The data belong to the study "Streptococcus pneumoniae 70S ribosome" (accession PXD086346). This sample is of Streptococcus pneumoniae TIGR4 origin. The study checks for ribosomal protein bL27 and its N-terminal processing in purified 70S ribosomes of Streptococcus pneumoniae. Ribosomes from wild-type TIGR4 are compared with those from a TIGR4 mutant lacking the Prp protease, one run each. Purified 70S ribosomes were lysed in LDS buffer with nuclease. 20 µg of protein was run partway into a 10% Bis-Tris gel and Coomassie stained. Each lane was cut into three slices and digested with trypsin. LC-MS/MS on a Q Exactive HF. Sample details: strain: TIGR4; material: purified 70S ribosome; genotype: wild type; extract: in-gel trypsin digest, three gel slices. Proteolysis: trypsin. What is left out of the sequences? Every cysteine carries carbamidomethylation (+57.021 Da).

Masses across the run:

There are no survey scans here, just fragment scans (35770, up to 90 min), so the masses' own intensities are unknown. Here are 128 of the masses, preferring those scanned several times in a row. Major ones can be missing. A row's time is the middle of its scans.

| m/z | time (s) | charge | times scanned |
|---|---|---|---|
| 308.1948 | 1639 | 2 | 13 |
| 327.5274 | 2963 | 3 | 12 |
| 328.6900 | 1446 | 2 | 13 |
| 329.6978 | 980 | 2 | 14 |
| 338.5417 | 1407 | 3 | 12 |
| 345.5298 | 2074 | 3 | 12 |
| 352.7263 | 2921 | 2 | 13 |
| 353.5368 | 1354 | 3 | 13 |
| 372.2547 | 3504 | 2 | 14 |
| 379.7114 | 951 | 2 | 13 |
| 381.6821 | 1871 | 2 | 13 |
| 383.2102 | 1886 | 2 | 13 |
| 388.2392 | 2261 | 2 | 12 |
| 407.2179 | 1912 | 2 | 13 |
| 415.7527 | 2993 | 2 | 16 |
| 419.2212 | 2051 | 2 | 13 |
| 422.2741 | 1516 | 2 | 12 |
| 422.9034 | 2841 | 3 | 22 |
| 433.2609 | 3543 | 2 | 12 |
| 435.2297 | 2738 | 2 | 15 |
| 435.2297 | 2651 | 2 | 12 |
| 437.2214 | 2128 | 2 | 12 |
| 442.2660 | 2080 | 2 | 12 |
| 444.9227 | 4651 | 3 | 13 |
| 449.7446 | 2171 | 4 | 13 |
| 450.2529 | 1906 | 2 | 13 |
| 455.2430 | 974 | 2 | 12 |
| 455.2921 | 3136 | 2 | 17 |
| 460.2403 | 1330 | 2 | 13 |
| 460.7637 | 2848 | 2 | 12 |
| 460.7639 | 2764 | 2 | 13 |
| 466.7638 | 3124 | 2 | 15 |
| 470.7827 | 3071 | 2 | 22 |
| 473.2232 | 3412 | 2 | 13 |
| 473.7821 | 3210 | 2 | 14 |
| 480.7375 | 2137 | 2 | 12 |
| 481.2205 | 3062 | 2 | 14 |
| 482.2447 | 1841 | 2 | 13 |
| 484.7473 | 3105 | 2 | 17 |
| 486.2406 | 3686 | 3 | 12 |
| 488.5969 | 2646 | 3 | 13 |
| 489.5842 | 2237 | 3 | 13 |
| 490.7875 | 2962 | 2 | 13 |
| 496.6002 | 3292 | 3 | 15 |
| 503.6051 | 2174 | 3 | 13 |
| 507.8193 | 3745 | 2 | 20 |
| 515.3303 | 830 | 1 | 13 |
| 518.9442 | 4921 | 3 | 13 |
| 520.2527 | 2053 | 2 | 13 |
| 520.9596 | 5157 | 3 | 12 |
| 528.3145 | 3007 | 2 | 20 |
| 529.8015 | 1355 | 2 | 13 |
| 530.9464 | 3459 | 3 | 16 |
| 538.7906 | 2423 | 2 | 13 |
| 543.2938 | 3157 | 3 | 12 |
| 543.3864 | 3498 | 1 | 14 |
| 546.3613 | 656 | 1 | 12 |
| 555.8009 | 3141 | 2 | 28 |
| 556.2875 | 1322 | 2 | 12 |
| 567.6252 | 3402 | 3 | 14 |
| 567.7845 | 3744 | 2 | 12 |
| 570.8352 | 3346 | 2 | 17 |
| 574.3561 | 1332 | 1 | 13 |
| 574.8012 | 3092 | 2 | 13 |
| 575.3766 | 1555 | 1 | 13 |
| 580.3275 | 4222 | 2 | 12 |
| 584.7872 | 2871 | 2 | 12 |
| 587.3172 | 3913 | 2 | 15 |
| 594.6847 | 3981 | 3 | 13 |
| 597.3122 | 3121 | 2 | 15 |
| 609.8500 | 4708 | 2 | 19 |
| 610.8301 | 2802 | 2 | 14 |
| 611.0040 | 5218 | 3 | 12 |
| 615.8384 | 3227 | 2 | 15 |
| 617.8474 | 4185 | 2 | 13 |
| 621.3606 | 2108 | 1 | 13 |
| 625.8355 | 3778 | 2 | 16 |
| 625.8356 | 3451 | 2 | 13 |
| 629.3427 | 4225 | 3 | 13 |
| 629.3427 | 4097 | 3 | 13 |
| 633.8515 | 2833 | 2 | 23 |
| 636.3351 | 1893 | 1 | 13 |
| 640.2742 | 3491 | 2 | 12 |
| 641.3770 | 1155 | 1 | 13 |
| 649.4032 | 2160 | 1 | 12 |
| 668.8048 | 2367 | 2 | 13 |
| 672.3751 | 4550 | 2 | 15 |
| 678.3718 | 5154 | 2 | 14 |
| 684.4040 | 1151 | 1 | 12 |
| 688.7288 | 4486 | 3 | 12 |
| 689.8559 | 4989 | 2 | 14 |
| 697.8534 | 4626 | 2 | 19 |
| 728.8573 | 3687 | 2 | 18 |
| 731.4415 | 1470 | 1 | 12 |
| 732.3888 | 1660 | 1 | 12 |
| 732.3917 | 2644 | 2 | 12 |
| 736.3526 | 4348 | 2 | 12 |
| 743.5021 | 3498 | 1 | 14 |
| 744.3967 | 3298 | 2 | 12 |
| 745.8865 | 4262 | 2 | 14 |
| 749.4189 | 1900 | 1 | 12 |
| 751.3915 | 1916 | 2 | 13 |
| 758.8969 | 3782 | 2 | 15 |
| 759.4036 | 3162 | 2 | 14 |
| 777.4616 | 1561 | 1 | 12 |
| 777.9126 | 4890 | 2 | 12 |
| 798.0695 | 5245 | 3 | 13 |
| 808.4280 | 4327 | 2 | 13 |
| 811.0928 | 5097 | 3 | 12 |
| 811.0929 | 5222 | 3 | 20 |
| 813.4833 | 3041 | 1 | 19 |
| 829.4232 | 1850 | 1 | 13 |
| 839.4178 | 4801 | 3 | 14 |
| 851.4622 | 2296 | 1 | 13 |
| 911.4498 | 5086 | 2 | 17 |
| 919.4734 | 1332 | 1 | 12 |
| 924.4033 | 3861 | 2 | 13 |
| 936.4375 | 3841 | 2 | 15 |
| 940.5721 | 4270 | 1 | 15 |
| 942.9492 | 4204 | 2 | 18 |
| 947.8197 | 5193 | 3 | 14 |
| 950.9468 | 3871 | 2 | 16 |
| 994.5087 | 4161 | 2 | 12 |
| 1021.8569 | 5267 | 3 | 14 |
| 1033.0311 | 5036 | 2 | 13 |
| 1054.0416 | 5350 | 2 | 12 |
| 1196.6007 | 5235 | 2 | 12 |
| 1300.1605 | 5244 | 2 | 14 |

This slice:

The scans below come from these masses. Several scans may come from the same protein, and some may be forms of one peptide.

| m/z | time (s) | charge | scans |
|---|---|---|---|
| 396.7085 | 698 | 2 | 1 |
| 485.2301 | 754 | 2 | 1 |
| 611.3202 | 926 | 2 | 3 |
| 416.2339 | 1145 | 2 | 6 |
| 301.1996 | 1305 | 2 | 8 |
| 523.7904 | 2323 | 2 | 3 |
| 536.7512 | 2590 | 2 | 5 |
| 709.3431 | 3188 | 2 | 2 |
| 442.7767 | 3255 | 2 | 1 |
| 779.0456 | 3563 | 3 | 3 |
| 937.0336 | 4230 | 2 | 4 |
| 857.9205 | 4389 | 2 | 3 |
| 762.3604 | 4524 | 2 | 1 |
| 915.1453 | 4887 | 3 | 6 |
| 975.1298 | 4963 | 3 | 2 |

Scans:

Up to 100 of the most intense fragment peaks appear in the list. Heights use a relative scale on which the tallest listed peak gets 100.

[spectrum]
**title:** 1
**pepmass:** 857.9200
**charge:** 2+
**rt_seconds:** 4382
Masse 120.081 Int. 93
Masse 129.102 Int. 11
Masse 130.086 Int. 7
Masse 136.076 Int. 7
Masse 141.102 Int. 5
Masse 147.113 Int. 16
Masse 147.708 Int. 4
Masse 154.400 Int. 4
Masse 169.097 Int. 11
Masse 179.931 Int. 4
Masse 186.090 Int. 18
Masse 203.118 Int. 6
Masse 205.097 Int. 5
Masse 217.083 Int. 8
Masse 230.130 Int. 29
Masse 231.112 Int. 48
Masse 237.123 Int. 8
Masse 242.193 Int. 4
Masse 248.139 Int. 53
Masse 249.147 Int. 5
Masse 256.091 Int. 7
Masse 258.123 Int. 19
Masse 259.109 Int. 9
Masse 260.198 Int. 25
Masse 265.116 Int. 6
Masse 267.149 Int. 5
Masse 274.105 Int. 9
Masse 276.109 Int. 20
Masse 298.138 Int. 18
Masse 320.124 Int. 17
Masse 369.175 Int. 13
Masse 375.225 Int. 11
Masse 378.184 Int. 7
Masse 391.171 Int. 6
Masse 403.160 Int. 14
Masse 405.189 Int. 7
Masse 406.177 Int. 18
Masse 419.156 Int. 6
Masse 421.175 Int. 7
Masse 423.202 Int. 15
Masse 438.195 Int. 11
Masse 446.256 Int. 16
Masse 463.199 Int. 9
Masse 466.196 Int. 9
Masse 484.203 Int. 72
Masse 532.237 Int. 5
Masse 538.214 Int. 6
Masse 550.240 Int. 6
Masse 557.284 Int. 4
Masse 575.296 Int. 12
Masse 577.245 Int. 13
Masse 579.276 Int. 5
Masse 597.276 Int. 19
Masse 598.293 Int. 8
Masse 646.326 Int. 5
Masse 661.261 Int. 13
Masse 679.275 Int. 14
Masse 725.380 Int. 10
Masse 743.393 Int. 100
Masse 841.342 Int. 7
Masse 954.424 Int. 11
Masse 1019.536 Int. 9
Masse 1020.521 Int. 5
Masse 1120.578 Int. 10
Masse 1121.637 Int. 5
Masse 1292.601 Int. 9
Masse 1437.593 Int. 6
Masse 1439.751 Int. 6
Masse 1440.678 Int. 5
Proposed peptide: QFFGDTYLPAEADIK [secure]
Explained peaks:
  120.081 immonium F
  129.102 y1-H2O
  130.086 y1-NH3
  136.076 immonium Y
  141.102 int PA-CO
  147.113 y1
  169.097 int PA
  205.097 int FG
  217.083 int DT
  237.123 int TY-CO
  248.139 a2
  256.091 int GDT-H2O
  258.123 b2-H2O
  259.109 b2-NH3
  260.198 y2
  265.116 int TY
  274.105 int GDT
  298.138 int PAE
  320.124 int FGD
  369.175 int PAEA
  375.225 y3
  405.189 b3-H2O
  406.177 b3-NH3
  423.202 b3
  446.256 y4
  463.199 b4-NH3
  484.203 int PAEAD
  557.284 y5-H2O
  575.296 y5
  577.245 b5-H2O
  679.275 b6-NH3
  725.380 y7-H2O
  743.393 y7
  841.342 b7-H2O
  954.424 b8-H2O
  1019.536 y9
  1120.578 y10

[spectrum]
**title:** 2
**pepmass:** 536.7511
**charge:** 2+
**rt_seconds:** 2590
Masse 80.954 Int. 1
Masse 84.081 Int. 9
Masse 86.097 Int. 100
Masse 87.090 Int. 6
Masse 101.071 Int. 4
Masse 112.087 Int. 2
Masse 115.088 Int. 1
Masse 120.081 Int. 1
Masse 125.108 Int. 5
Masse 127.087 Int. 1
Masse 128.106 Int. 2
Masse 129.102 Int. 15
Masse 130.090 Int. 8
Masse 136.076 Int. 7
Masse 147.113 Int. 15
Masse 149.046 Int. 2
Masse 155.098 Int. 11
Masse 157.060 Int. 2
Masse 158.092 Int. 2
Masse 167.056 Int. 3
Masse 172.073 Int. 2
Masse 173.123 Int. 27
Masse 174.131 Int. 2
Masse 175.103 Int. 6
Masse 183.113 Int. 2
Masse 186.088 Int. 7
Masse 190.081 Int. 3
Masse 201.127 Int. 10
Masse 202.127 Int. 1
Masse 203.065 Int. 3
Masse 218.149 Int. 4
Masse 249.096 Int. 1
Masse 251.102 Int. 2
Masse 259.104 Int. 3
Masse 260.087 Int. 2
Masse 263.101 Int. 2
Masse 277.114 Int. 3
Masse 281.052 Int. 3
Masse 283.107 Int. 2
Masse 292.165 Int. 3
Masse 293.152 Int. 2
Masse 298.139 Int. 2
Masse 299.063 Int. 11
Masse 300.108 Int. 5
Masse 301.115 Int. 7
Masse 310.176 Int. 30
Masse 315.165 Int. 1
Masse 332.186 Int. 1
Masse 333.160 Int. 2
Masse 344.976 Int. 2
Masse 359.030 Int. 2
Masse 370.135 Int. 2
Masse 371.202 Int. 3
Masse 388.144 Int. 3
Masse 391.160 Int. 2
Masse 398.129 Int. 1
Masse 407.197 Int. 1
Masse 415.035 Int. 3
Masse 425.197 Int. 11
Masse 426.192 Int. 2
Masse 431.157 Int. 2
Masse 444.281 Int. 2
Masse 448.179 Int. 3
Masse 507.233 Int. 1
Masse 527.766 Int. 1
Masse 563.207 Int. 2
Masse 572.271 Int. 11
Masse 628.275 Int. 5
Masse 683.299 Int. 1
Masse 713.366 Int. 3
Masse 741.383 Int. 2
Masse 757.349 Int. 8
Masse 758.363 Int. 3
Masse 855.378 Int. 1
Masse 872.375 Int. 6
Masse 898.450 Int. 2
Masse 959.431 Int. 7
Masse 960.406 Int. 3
Proposed peptide: LSDGQFDYK [secure]
Explained peaks:
  84.081 immonium K-NH3
  86.097 immonium L/I
  101.071 immonium Q
  120.081 immonium F
  129.102 y1-H2O
  136.076 immonium Y
  147.113 y1
  158.092 int GQ-CO
  183.113 b2-H2O
  186.088 int GQ
  201.127 b2
  203.065 int SD
  260.087 int SDG
  263.101 int FD
  292.165 y2-H2O
  293.152 y2-NH3
  298.139 b3-H2O
  301.115 int DGQ
  310.176 y2
  388.144 int SDGQ
  391.160 int QFD
  407.197 y3-H2O
  425.197 y3
  448.179 int DGQF
  572.271 y4
  683.299 y5-NH3
  757.349 y6
  872.375 y7

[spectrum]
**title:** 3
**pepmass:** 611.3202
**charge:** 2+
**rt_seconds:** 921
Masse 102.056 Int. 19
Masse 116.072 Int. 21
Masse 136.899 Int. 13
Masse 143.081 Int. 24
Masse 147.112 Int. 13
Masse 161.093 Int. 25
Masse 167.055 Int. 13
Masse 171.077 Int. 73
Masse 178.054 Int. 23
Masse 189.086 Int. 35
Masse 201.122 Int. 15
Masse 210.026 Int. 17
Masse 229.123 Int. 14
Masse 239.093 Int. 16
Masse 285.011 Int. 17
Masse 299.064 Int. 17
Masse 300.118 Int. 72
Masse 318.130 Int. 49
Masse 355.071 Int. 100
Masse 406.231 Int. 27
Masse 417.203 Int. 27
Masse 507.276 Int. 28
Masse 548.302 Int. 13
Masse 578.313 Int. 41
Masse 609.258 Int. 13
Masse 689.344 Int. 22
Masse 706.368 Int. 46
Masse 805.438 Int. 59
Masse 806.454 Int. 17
Proposed peptide: STEVVQATTSAK [secure]
Explained peaks:
  102.056 immonium E
  147.112 y1
  161.093 a2
  171.077 b2-H2O
  189.086 b2
  201.122 y2-NH3
  300.118 b3-H2O
  318.130 b3
  406.231 y4
  417.203 b4
  507.276 y5
  578.313 y6
  689.344 y7-NH3
  706.368 y7
  805.438 y8

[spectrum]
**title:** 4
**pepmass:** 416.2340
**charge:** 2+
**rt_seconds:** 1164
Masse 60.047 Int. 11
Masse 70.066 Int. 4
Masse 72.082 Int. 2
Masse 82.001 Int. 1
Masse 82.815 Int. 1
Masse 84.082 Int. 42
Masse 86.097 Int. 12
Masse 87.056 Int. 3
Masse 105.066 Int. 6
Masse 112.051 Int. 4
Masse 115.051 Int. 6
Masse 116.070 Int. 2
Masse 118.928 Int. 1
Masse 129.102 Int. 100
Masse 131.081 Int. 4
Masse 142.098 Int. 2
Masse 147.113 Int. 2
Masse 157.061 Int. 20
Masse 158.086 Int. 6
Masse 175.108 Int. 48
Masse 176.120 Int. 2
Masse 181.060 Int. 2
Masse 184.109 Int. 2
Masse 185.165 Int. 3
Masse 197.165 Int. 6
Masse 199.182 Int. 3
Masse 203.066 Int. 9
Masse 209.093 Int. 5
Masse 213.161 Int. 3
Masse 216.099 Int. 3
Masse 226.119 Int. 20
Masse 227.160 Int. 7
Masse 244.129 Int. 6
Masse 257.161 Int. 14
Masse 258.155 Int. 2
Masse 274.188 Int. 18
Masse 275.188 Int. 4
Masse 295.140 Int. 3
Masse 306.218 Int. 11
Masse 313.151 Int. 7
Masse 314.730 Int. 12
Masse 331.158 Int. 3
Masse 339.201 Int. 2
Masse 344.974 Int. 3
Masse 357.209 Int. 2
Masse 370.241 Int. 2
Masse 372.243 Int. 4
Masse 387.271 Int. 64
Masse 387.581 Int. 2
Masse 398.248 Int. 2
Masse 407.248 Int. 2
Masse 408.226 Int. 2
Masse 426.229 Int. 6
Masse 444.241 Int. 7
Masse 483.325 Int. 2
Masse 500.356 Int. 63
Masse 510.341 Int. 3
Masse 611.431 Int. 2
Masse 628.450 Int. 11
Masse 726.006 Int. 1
Proposed peptide: no confident match

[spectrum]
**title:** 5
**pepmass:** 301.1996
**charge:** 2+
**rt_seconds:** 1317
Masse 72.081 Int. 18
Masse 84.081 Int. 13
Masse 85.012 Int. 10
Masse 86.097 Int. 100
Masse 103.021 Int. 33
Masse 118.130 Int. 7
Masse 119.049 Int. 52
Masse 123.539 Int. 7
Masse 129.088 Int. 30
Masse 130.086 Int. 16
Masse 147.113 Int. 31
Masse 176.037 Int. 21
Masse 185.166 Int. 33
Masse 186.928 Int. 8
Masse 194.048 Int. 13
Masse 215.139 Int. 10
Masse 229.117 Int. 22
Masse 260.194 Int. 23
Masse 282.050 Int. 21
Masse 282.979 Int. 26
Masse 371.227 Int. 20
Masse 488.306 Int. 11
Proposed peptide: not identified

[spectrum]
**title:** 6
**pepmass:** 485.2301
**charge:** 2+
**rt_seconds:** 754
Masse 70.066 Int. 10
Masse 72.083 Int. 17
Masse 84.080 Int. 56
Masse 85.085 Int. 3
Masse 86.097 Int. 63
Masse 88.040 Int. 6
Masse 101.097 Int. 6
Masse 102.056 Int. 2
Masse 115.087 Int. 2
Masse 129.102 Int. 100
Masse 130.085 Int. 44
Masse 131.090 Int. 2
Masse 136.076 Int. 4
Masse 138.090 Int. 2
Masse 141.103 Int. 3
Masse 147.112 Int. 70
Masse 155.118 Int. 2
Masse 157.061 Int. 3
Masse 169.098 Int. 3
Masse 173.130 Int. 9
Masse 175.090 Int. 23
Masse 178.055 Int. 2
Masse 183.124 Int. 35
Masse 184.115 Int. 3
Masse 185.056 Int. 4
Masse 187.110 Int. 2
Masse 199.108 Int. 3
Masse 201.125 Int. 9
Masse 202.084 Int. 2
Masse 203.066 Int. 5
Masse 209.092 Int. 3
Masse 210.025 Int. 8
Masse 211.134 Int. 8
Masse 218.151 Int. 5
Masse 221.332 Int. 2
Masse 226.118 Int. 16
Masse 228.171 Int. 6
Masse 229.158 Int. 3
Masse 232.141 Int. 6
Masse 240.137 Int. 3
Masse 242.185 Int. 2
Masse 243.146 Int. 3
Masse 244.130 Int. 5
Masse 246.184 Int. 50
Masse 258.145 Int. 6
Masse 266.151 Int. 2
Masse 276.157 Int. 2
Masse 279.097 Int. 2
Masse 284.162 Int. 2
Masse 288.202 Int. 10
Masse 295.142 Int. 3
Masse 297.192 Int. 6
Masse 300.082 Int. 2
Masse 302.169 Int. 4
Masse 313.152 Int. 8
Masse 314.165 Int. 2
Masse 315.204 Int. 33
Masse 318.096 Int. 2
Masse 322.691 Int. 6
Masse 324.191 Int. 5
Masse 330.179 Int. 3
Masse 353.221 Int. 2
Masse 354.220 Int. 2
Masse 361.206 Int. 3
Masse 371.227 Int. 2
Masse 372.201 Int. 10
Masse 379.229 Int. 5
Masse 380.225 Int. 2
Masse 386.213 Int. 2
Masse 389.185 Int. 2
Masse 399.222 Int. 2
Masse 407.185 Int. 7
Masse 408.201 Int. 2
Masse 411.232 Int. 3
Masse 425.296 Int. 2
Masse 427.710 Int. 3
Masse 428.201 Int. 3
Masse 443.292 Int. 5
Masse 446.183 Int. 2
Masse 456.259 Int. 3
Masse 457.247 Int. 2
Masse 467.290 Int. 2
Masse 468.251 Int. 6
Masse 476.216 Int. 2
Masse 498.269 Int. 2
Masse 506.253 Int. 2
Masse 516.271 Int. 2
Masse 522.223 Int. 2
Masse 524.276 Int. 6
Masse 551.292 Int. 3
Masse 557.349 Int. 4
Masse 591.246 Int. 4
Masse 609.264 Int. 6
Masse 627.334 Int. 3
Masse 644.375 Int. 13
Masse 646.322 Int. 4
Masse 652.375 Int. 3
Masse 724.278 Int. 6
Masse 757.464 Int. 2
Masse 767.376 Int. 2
Proposed peptide: DSDKYDVK [secure]
Explained peaks:
  72.083 immonium V
  84.080 immonium K-NH3
  85.085 immonium K-NH3 13C
  88.040 a1
  129.102 y1-H2O
  130.085 y1-NH3
  131.090 y1-NH3 13C
  136.076 immonium Y
  147.112 y1
  185.056 b2-H2O
  203.066 b2
  228.171 y2-H2O
  229.158 y2-NH3
  246.184 y2
  300.082 b3-H2O
  318.096 b3
  361.206 y3
  427.710 y7++
  446.183 b4
  476.216 precursor-H2O++
  506.253 y4-H2O
  522.223 int DKYD
  524.276 y4
  591.246 b5-H2O
  652.375 y5
  724.278 b6

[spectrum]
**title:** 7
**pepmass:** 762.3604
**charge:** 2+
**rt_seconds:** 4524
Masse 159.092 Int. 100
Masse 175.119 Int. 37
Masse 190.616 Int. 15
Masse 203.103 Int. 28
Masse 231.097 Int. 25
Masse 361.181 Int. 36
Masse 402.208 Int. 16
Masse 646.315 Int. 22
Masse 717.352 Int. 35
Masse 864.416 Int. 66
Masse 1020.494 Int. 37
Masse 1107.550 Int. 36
Proposed peptide: TEWSGVFAGLDADR [secure]
Explained peaks:
  159.092 immonium W
  175.119 y1
  203.103 a2
  231.097 b2
  361.181 y3
  646.315 y6
  717.352 y7
  864.416 y8
  1020.494 y10
  1107.550 y11

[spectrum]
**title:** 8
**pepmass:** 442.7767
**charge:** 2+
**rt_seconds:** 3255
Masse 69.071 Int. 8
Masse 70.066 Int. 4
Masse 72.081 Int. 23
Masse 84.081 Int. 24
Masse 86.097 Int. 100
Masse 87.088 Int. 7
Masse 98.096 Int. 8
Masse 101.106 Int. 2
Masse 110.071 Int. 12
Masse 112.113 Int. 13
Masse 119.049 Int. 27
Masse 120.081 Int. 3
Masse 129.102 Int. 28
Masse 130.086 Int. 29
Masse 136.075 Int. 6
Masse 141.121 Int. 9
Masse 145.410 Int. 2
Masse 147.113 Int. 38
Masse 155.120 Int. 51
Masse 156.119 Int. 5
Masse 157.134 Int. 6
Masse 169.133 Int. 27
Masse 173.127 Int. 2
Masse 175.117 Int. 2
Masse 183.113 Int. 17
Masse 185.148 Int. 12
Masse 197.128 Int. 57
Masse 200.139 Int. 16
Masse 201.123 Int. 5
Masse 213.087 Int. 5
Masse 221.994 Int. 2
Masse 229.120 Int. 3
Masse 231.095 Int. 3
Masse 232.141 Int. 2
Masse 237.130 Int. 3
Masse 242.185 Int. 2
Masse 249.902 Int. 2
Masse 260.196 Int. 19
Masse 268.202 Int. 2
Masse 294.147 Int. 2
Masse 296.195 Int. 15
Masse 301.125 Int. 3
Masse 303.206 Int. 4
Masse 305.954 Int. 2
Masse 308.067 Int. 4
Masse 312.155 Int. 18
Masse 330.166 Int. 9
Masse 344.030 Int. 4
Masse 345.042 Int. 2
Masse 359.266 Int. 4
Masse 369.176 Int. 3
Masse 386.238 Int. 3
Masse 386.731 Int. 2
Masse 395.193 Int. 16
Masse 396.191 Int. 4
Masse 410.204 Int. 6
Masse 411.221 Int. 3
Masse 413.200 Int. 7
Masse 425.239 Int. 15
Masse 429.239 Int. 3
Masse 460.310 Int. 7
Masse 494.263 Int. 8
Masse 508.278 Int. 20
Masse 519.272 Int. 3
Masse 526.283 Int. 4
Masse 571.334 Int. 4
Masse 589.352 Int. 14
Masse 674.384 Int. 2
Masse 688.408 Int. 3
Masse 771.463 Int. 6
Proposed peptide: unassigned

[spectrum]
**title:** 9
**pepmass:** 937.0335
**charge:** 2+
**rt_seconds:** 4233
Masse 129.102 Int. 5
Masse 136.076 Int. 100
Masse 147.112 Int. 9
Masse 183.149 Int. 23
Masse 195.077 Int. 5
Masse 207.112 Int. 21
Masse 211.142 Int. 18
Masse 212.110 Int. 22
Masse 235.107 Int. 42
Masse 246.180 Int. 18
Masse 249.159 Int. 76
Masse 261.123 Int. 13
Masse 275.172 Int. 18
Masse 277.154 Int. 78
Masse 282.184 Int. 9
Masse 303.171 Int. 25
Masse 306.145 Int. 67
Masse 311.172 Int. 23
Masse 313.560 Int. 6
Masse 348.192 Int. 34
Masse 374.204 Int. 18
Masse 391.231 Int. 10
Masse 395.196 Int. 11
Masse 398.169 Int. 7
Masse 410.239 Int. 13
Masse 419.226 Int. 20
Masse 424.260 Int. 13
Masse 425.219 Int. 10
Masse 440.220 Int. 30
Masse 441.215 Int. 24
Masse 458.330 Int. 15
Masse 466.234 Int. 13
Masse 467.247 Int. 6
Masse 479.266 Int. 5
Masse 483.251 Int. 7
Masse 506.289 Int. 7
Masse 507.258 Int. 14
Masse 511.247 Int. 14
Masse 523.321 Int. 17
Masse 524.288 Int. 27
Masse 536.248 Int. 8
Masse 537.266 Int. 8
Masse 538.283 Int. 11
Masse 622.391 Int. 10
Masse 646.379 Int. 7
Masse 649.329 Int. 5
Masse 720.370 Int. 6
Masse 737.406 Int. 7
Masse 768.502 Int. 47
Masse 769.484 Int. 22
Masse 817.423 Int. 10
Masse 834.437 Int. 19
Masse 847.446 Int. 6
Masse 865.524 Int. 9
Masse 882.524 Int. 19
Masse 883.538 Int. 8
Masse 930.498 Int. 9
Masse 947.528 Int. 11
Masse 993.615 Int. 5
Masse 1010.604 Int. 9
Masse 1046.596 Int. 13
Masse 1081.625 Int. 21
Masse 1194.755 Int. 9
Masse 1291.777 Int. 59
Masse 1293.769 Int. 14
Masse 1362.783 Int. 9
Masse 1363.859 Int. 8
Proposed peptide: YLYAAPIAQNPNVLVVK [secure]
Explained peaks:
  129.102 y1-H2O
  136.076 immonium Y
  147.112 y1
  183.149 int PI-CO
  207.112 int YA-CO
  211.142 int PI
  235.107 int YA
  246.180 y2
  249.159 a2
  277.154 b2
  306.145 int YAA
  311.172 int PNV
  348.192 int LYA
  410.239 int PIAQ
  419.226 int LYAA
  440.220 b3
  458.330 y4
  511.247 b4
  523.321 int PNVLV
  622.391 int PNVLVV
  646.379 y12++
  768.502 y7
  865.524 y8-NH3
  882.524 y8
  1010.604 y9
  1081.625 y10
  1291.777 y12
  1362.783 y13

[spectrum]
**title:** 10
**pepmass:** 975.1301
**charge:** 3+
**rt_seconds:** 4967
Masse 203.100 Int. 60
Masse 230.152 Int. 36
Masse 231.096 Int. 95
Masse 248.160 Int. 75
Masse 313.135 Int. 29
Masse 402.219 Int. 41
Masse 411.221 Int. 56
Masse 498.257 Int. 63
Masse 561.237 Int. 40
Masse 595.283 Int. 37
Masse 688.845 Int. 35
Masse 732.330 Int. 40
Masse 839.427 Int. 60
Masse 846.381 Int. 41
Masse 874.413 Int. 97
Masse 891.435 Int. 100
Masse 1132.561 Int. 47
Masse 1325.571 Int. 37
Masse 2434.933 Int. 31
Proposed peptide: TEWSGVFAGLDADRYNMAVNNLSYTK as its M+1 isotope [uncertain]
Explained peaks:
  203.100 a2
  230.152 y2-H2O
  231.096 b2
  248.160 y2
  411.221 y3
  498.257 y4
  561.237 b5
  839.427 y7

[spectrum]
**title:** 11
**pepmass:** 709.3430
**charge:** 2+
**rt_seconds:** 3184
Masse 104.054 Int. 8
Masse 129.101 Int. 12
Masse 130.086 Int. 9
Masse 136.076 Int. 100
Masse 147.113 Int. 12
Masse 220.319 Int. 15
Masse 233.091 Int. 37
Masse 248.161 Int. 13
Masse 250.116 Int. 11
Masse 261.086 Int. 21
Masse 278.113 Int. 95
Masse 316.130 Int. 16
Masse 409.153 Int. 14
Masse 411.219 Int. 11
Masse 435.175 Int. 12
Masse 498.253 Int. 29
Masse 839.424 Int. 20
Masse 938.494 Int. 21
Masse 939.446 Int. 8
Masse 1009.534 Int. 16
Proposed peptide: YNMAVNNLSYTK [secure]
Explained peaks:
  104.054 immonium M
  129.101 y1-H2O
  130.086 y1-NH3
  136.076 immonium Y
  147.113 y1
  248.161 y2
  250.116 a2
  261.086 b2-NH3
  278.113 b2
  409.153 b3
  411.219 y3
  498.253 y4
  839.424 y7
  938.494 y8
  1009.534 y9

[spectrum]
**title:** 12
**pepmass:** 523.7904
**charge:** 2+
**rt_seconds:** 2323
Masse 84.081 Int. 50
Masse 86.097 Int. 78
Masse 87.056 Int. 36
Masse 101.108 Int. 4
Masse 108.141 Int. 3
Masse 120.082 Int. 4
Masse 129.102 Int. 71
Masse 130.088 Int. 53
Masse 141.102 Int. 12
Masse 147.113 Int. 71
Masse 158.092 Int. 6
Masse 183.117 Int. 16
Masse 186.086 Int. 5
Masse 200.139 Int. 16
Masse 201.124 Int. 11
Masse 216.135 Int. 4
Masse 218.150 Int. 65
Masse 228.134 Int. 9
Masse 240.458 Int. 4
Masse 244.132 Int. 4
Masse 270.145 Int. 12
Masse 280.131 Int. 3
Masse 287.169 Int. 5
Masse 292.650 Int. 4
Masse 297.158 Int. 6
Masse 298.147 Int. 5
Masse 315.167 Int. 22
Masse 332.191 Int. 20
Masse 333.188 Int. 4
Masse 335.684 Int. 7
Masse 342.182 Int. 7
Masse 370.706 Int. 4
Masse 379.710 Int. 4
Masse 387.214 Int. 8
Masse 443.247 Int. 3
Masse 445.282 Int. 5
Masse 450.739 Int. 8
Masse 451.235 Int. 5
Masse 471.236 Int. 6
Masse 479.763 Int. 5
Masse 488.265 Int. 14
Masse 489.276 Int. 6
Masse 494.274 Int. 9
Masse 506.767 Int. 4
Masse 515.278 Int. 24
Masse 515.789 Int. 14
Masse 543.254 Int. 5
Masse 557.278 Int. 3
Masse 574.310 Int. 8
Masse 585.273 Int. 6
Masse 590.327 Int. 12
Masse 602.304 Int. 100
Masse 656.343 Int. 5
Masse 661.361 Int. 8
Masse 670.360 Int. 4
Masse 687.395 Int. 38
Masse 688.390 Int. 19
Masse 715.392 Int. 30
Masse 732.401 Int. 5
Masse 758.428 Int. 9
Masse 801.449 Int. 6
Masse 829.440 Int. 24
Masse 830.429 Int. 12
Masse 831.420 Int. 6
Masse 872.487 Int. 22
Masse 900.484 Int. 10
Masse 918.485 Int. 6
Proposed peptide: unknown

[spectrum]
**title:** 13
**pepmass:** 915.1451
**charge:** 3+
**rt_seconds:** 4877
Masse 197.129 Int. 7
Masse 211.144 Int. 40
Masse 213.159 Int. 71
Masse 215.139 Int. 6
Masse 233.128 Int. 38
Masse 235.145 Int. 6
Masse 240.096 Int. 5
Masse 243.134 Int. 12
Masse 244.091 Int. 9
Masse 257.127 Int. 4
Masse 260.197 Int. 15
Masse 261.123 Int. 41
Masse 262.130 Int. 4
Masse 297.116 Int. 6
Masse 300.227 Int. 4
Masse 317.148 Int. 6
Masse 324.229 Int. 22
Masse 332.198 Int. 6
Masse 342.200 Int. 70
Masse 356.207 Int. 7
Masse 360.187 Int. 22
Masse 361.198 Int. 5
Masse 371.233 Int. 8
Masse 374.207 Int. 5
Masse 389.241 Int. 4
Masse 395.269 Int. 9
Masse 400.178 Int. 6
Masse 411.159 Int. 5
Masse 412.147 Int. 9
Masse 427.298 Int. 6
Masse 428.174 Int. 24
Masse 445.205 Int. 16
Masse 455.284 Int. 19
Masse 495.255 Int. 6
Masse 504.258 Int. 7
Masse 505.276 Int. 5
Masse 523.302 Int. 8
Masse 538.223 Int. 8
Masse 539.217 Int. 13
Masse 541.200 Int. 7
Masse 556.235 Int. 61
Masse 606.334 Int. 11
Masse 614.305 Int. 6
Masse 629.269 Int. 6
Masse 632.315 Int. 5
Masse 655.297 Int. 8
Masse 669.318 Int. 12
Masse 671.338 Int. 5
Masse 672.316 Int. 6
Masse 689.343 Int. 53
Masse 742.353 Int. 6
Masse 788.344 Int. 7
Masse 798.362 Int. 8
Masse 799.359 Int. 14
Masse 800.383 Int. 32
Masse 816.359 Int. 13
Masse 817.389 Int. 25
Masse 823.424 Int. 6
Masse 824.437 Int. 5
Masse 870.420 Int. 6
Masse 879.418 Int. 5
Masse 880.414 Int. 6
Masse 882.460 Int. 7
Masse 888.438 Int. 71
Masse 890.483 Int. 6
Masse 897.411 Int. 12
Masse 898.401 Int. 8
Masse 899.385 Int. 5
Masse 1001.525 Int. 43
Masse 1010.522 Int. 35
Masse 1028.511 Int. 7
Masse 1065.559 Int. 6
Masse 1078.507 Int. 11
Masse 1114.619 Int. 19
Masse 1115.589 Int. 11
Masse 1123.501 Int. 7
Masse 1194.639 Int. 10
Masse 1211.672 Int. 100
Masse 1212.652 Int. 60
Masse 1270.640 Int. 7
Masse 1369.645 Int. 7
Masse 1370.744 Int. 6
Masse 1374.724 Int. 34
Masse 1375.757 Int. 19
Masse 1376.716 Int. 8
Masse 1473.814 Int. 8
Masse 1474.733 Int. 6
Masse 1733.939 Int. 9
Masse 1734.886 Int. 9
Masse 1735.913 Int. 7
Proposed peptide: VIELPSDQQPYVYPLLAQGQDELK [secure]
Explained peaks:
  211.144 int LP
  213.159 b2
  215.139 int IE-CO
  233.128 int PY-CO
  243.134 int IE
  244.091 int DQ
  260.197 y2
  261.123 int PY
  324.229 int PLL
  342.200 b3
  371.233 y3-H2O
  374.207 int YPL
  389.241 y3
  428.174 int PSDQ
  455.284 b4
  504.258 y4
  556.235 int PSDQQ
  606.334 y11++
  614.305 y5-H2O
  632.315 y5
  671.338 y6-H2O
  672.316 y6-NH3
  689.343 y6
  800.383 y7-NH3
  817.389 y7
  870.420 y8-H2O
  882.460 b8
  888.438 y8
  1001.525 y9
  1010.522 b9
  1114.619 y10
  1194.639 y11-NH3
  1211.672 y11
  1270.640 b11
  1374.724 y12
  1473.814 y13
  1733.939 y15

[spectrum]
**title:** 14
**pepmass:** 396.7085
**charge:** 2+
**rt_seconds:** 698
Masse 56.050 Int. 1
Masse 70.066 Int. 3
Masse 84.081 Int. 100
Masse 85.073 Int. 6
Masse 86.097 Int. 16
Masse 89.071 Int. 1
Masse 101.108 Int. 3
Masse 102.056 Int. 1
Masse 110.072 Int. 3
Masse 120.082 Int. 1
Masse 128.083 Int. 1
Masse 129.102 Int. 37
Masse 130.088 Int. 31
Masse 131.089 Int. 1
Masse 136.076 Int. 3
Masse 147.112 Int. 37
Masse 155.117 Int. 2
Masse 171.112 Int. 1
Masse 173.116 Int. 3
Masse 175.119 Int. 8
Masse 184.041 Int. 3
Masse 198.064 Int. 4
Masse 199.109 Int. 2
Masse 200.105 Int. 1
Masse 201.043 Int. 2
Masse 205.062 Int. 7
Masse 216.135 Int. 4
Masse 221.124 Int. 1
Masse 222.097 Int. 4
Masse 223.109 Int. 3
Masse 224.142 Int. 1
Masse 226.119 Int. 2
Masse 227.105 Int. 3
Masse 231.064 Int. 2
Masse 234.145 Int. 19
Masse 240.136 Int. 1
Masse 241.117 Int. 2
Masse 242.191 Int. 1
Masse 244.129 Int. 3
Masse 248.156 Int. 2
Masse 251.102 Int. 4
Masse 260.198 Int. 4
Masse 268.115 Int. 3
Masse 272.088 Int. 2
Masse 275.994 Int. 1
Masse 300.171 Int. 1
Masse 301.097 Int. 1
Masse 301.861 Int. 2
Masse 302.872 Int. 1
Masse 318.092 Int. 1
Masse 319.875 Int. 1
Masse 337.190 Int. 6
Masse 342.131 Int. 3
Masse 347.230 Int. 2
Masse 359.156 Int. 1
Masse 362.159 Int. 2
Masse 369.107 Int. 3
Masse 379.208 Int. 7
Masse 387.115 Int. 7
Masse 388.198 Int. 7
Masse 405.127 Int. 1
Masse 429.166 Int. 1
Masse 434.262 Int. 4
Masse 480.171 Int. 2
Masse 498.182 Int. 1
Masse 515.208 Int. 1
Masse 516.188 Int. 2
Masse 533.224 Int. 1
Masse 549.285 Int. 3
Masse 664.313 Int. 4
Proposed peptide: KDDSSIK [secure]
Explained peaks:
  84.081 immonium K-NH3
  86.097 immonium L/I
  101.108 a1
  129.102 y1-H2O
  130.088 y1-NH3
  131.089 y1-NH3 13C
  147.112 y1
  216.135 a2
  226.119 b2-H2O
  227.105 b2-NH3
  244.129 b2
  260.198 y2
  318.092 int DDS
  342.131 b3-NH3
  347.230 y3
  359.156 b3
  388.198 precursor-NH3++
  405.127 int DDSS
  429.166 b4-NH3
  434.262 y4
  515.208 b5-H2O
  516.188 b5-NH3
  533.224 b5
  549.285 y5
  664.313 y6

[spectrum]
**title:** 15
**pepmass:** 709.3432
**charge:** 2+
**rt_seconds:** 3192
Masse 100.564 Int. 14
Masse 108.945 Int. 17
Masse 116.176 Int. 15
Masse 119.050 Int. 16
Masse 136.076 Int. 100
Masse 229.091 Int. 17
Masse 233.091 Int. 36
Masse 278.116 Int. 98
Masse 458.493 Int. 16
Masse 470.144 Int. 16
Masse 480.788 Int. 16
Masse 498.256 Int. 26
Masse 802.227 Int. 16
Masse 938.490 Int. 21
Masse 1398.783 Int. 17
The same precursor as scan 11 and at about the same time. Shared peaks include that scan's b2, y4 and y8.
Proposed peptide: YNMAVNNLSYTK [probable]
Explained peaks:
  136.076 immonium Y
  229.091 int NN
  278.116 b2
  498.256 y4
  938.490 y8

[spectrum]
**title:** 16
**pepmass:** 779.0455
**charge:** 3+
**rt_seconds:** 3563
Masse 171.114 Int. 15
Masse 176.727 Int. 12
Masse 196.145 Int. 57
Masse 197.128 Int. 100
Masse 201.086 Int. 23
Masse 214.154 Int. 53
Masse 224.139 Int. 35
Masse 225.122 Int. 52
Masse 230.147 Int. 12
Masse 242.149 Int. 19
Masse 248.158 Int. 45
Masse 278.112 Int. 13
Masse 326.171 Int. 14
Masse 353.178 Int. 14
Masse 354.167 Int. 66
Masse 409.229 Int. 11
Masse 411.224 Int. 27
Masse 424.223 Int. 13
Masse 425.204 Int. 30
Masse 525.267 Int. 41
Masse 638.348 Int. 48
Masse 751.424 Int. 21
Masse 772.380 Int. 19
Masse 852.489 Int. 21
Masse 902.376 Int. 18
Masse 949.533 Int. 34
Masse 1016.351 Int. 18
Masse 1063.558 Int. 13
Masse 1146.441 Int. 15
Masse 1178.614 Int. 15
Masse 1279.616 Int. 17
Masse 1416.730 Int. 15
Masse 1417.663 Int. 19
Proposed peptide: QLEAYNAEHTDNPTILNYTK [secure]
Explained peaks:
  201.086 int EA
  214.154 a2
  224.139 b2-H2O
  225.122 b2-NH3
  230.147 y2-H2O
  242.149 b2
  248.158 y2
  278.112 int YN
  353.178 b3-H2O
  354.167 b3-NH3
  411.224 y3
  424.223 b4-H2O
  425.204 b4-NH3
  525.267 y4
  638.348 y5
  751.424 y6
  852.489 y7
  902.376 b8-NH3
  949.533 y8
  1063.558 y9
  1178.614 y10
  1416.730 y12

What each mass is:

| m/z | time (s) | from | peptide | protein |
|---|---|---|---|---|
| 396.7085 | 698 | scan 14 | KDDSSIK | ABC transporter substrate-binding lipoprotein (A0A4J1X8R4) |
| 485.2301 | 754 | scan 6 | DSDKYDVK | ABC transporter substrate-binding lipoprotein (A0A4J1X8R4) |
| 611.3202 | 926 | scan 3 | STEVVQATTSAK | ABC transporter substrate-binding lipoprotein (A0A4J1X8R4) |
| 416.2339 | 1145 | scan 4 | unknown | - |
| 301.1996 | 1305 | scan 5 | unknown | - |
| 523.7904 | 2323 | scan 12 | unknown | - |
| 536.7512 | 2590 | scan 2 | LSDGQFDYK | ABC transporter substrate-binding lipoprotein (A0A4J1X8R4) |
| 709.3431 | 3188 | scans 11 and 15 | YNMAVNNLSYTK | ABC transporter substrate-binding lipoprotein (A0A4J1X8R4) |
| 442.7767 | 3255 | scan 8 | unknown | - |
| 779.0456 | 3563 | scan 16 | QLEAYNAEHTDNPTILNYTK | ABC transporter substrate-binding lipoprotein (A0A4J1X8R4) |
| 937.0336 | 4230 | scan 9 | YLYAAPIAQNPNVLVVK | ABC transporter substrate-binding lipoprotein (A0A4J1X8R4) |
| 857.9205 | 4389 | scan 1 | QFFGDTYLPAEADIK | ABC transporter substrate-binding lipoprotein (A0A4J1X8R4) |
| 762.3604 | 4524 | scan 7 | TEWSGVFAGLDADR | ABC transporter substrate-binding lipoprotein (A0A4J1X8R4) |
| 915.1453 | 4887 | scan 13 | VIELPSDQQPYVYPLLAQGQDELK | ABC transporter substrate-binding lipoprotein (A0A4J1X8R4) |
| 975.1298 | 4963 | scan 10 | TEWSGVFAGLDADRYNMAVNNLSYTK as its M+1 isotope (uncertain) | ABC transporter substrate-binding lipoprotein (A0A4J1X8R4), if the peptide is right |

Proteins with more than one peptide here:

- Scans 1, 2, 3, 6, 7, 9, 11, 13, 14, 15 and 16: 10 peptides of ABC transporter substrate-binding lipoprotein (tcyA_2, A0A4J1X8R4). These scans cover residues 73-80, 84-109, 115-138, 147-178, 188-196, 217-240 and 262-276 of its 276 residues. Scan 10 may belong here too.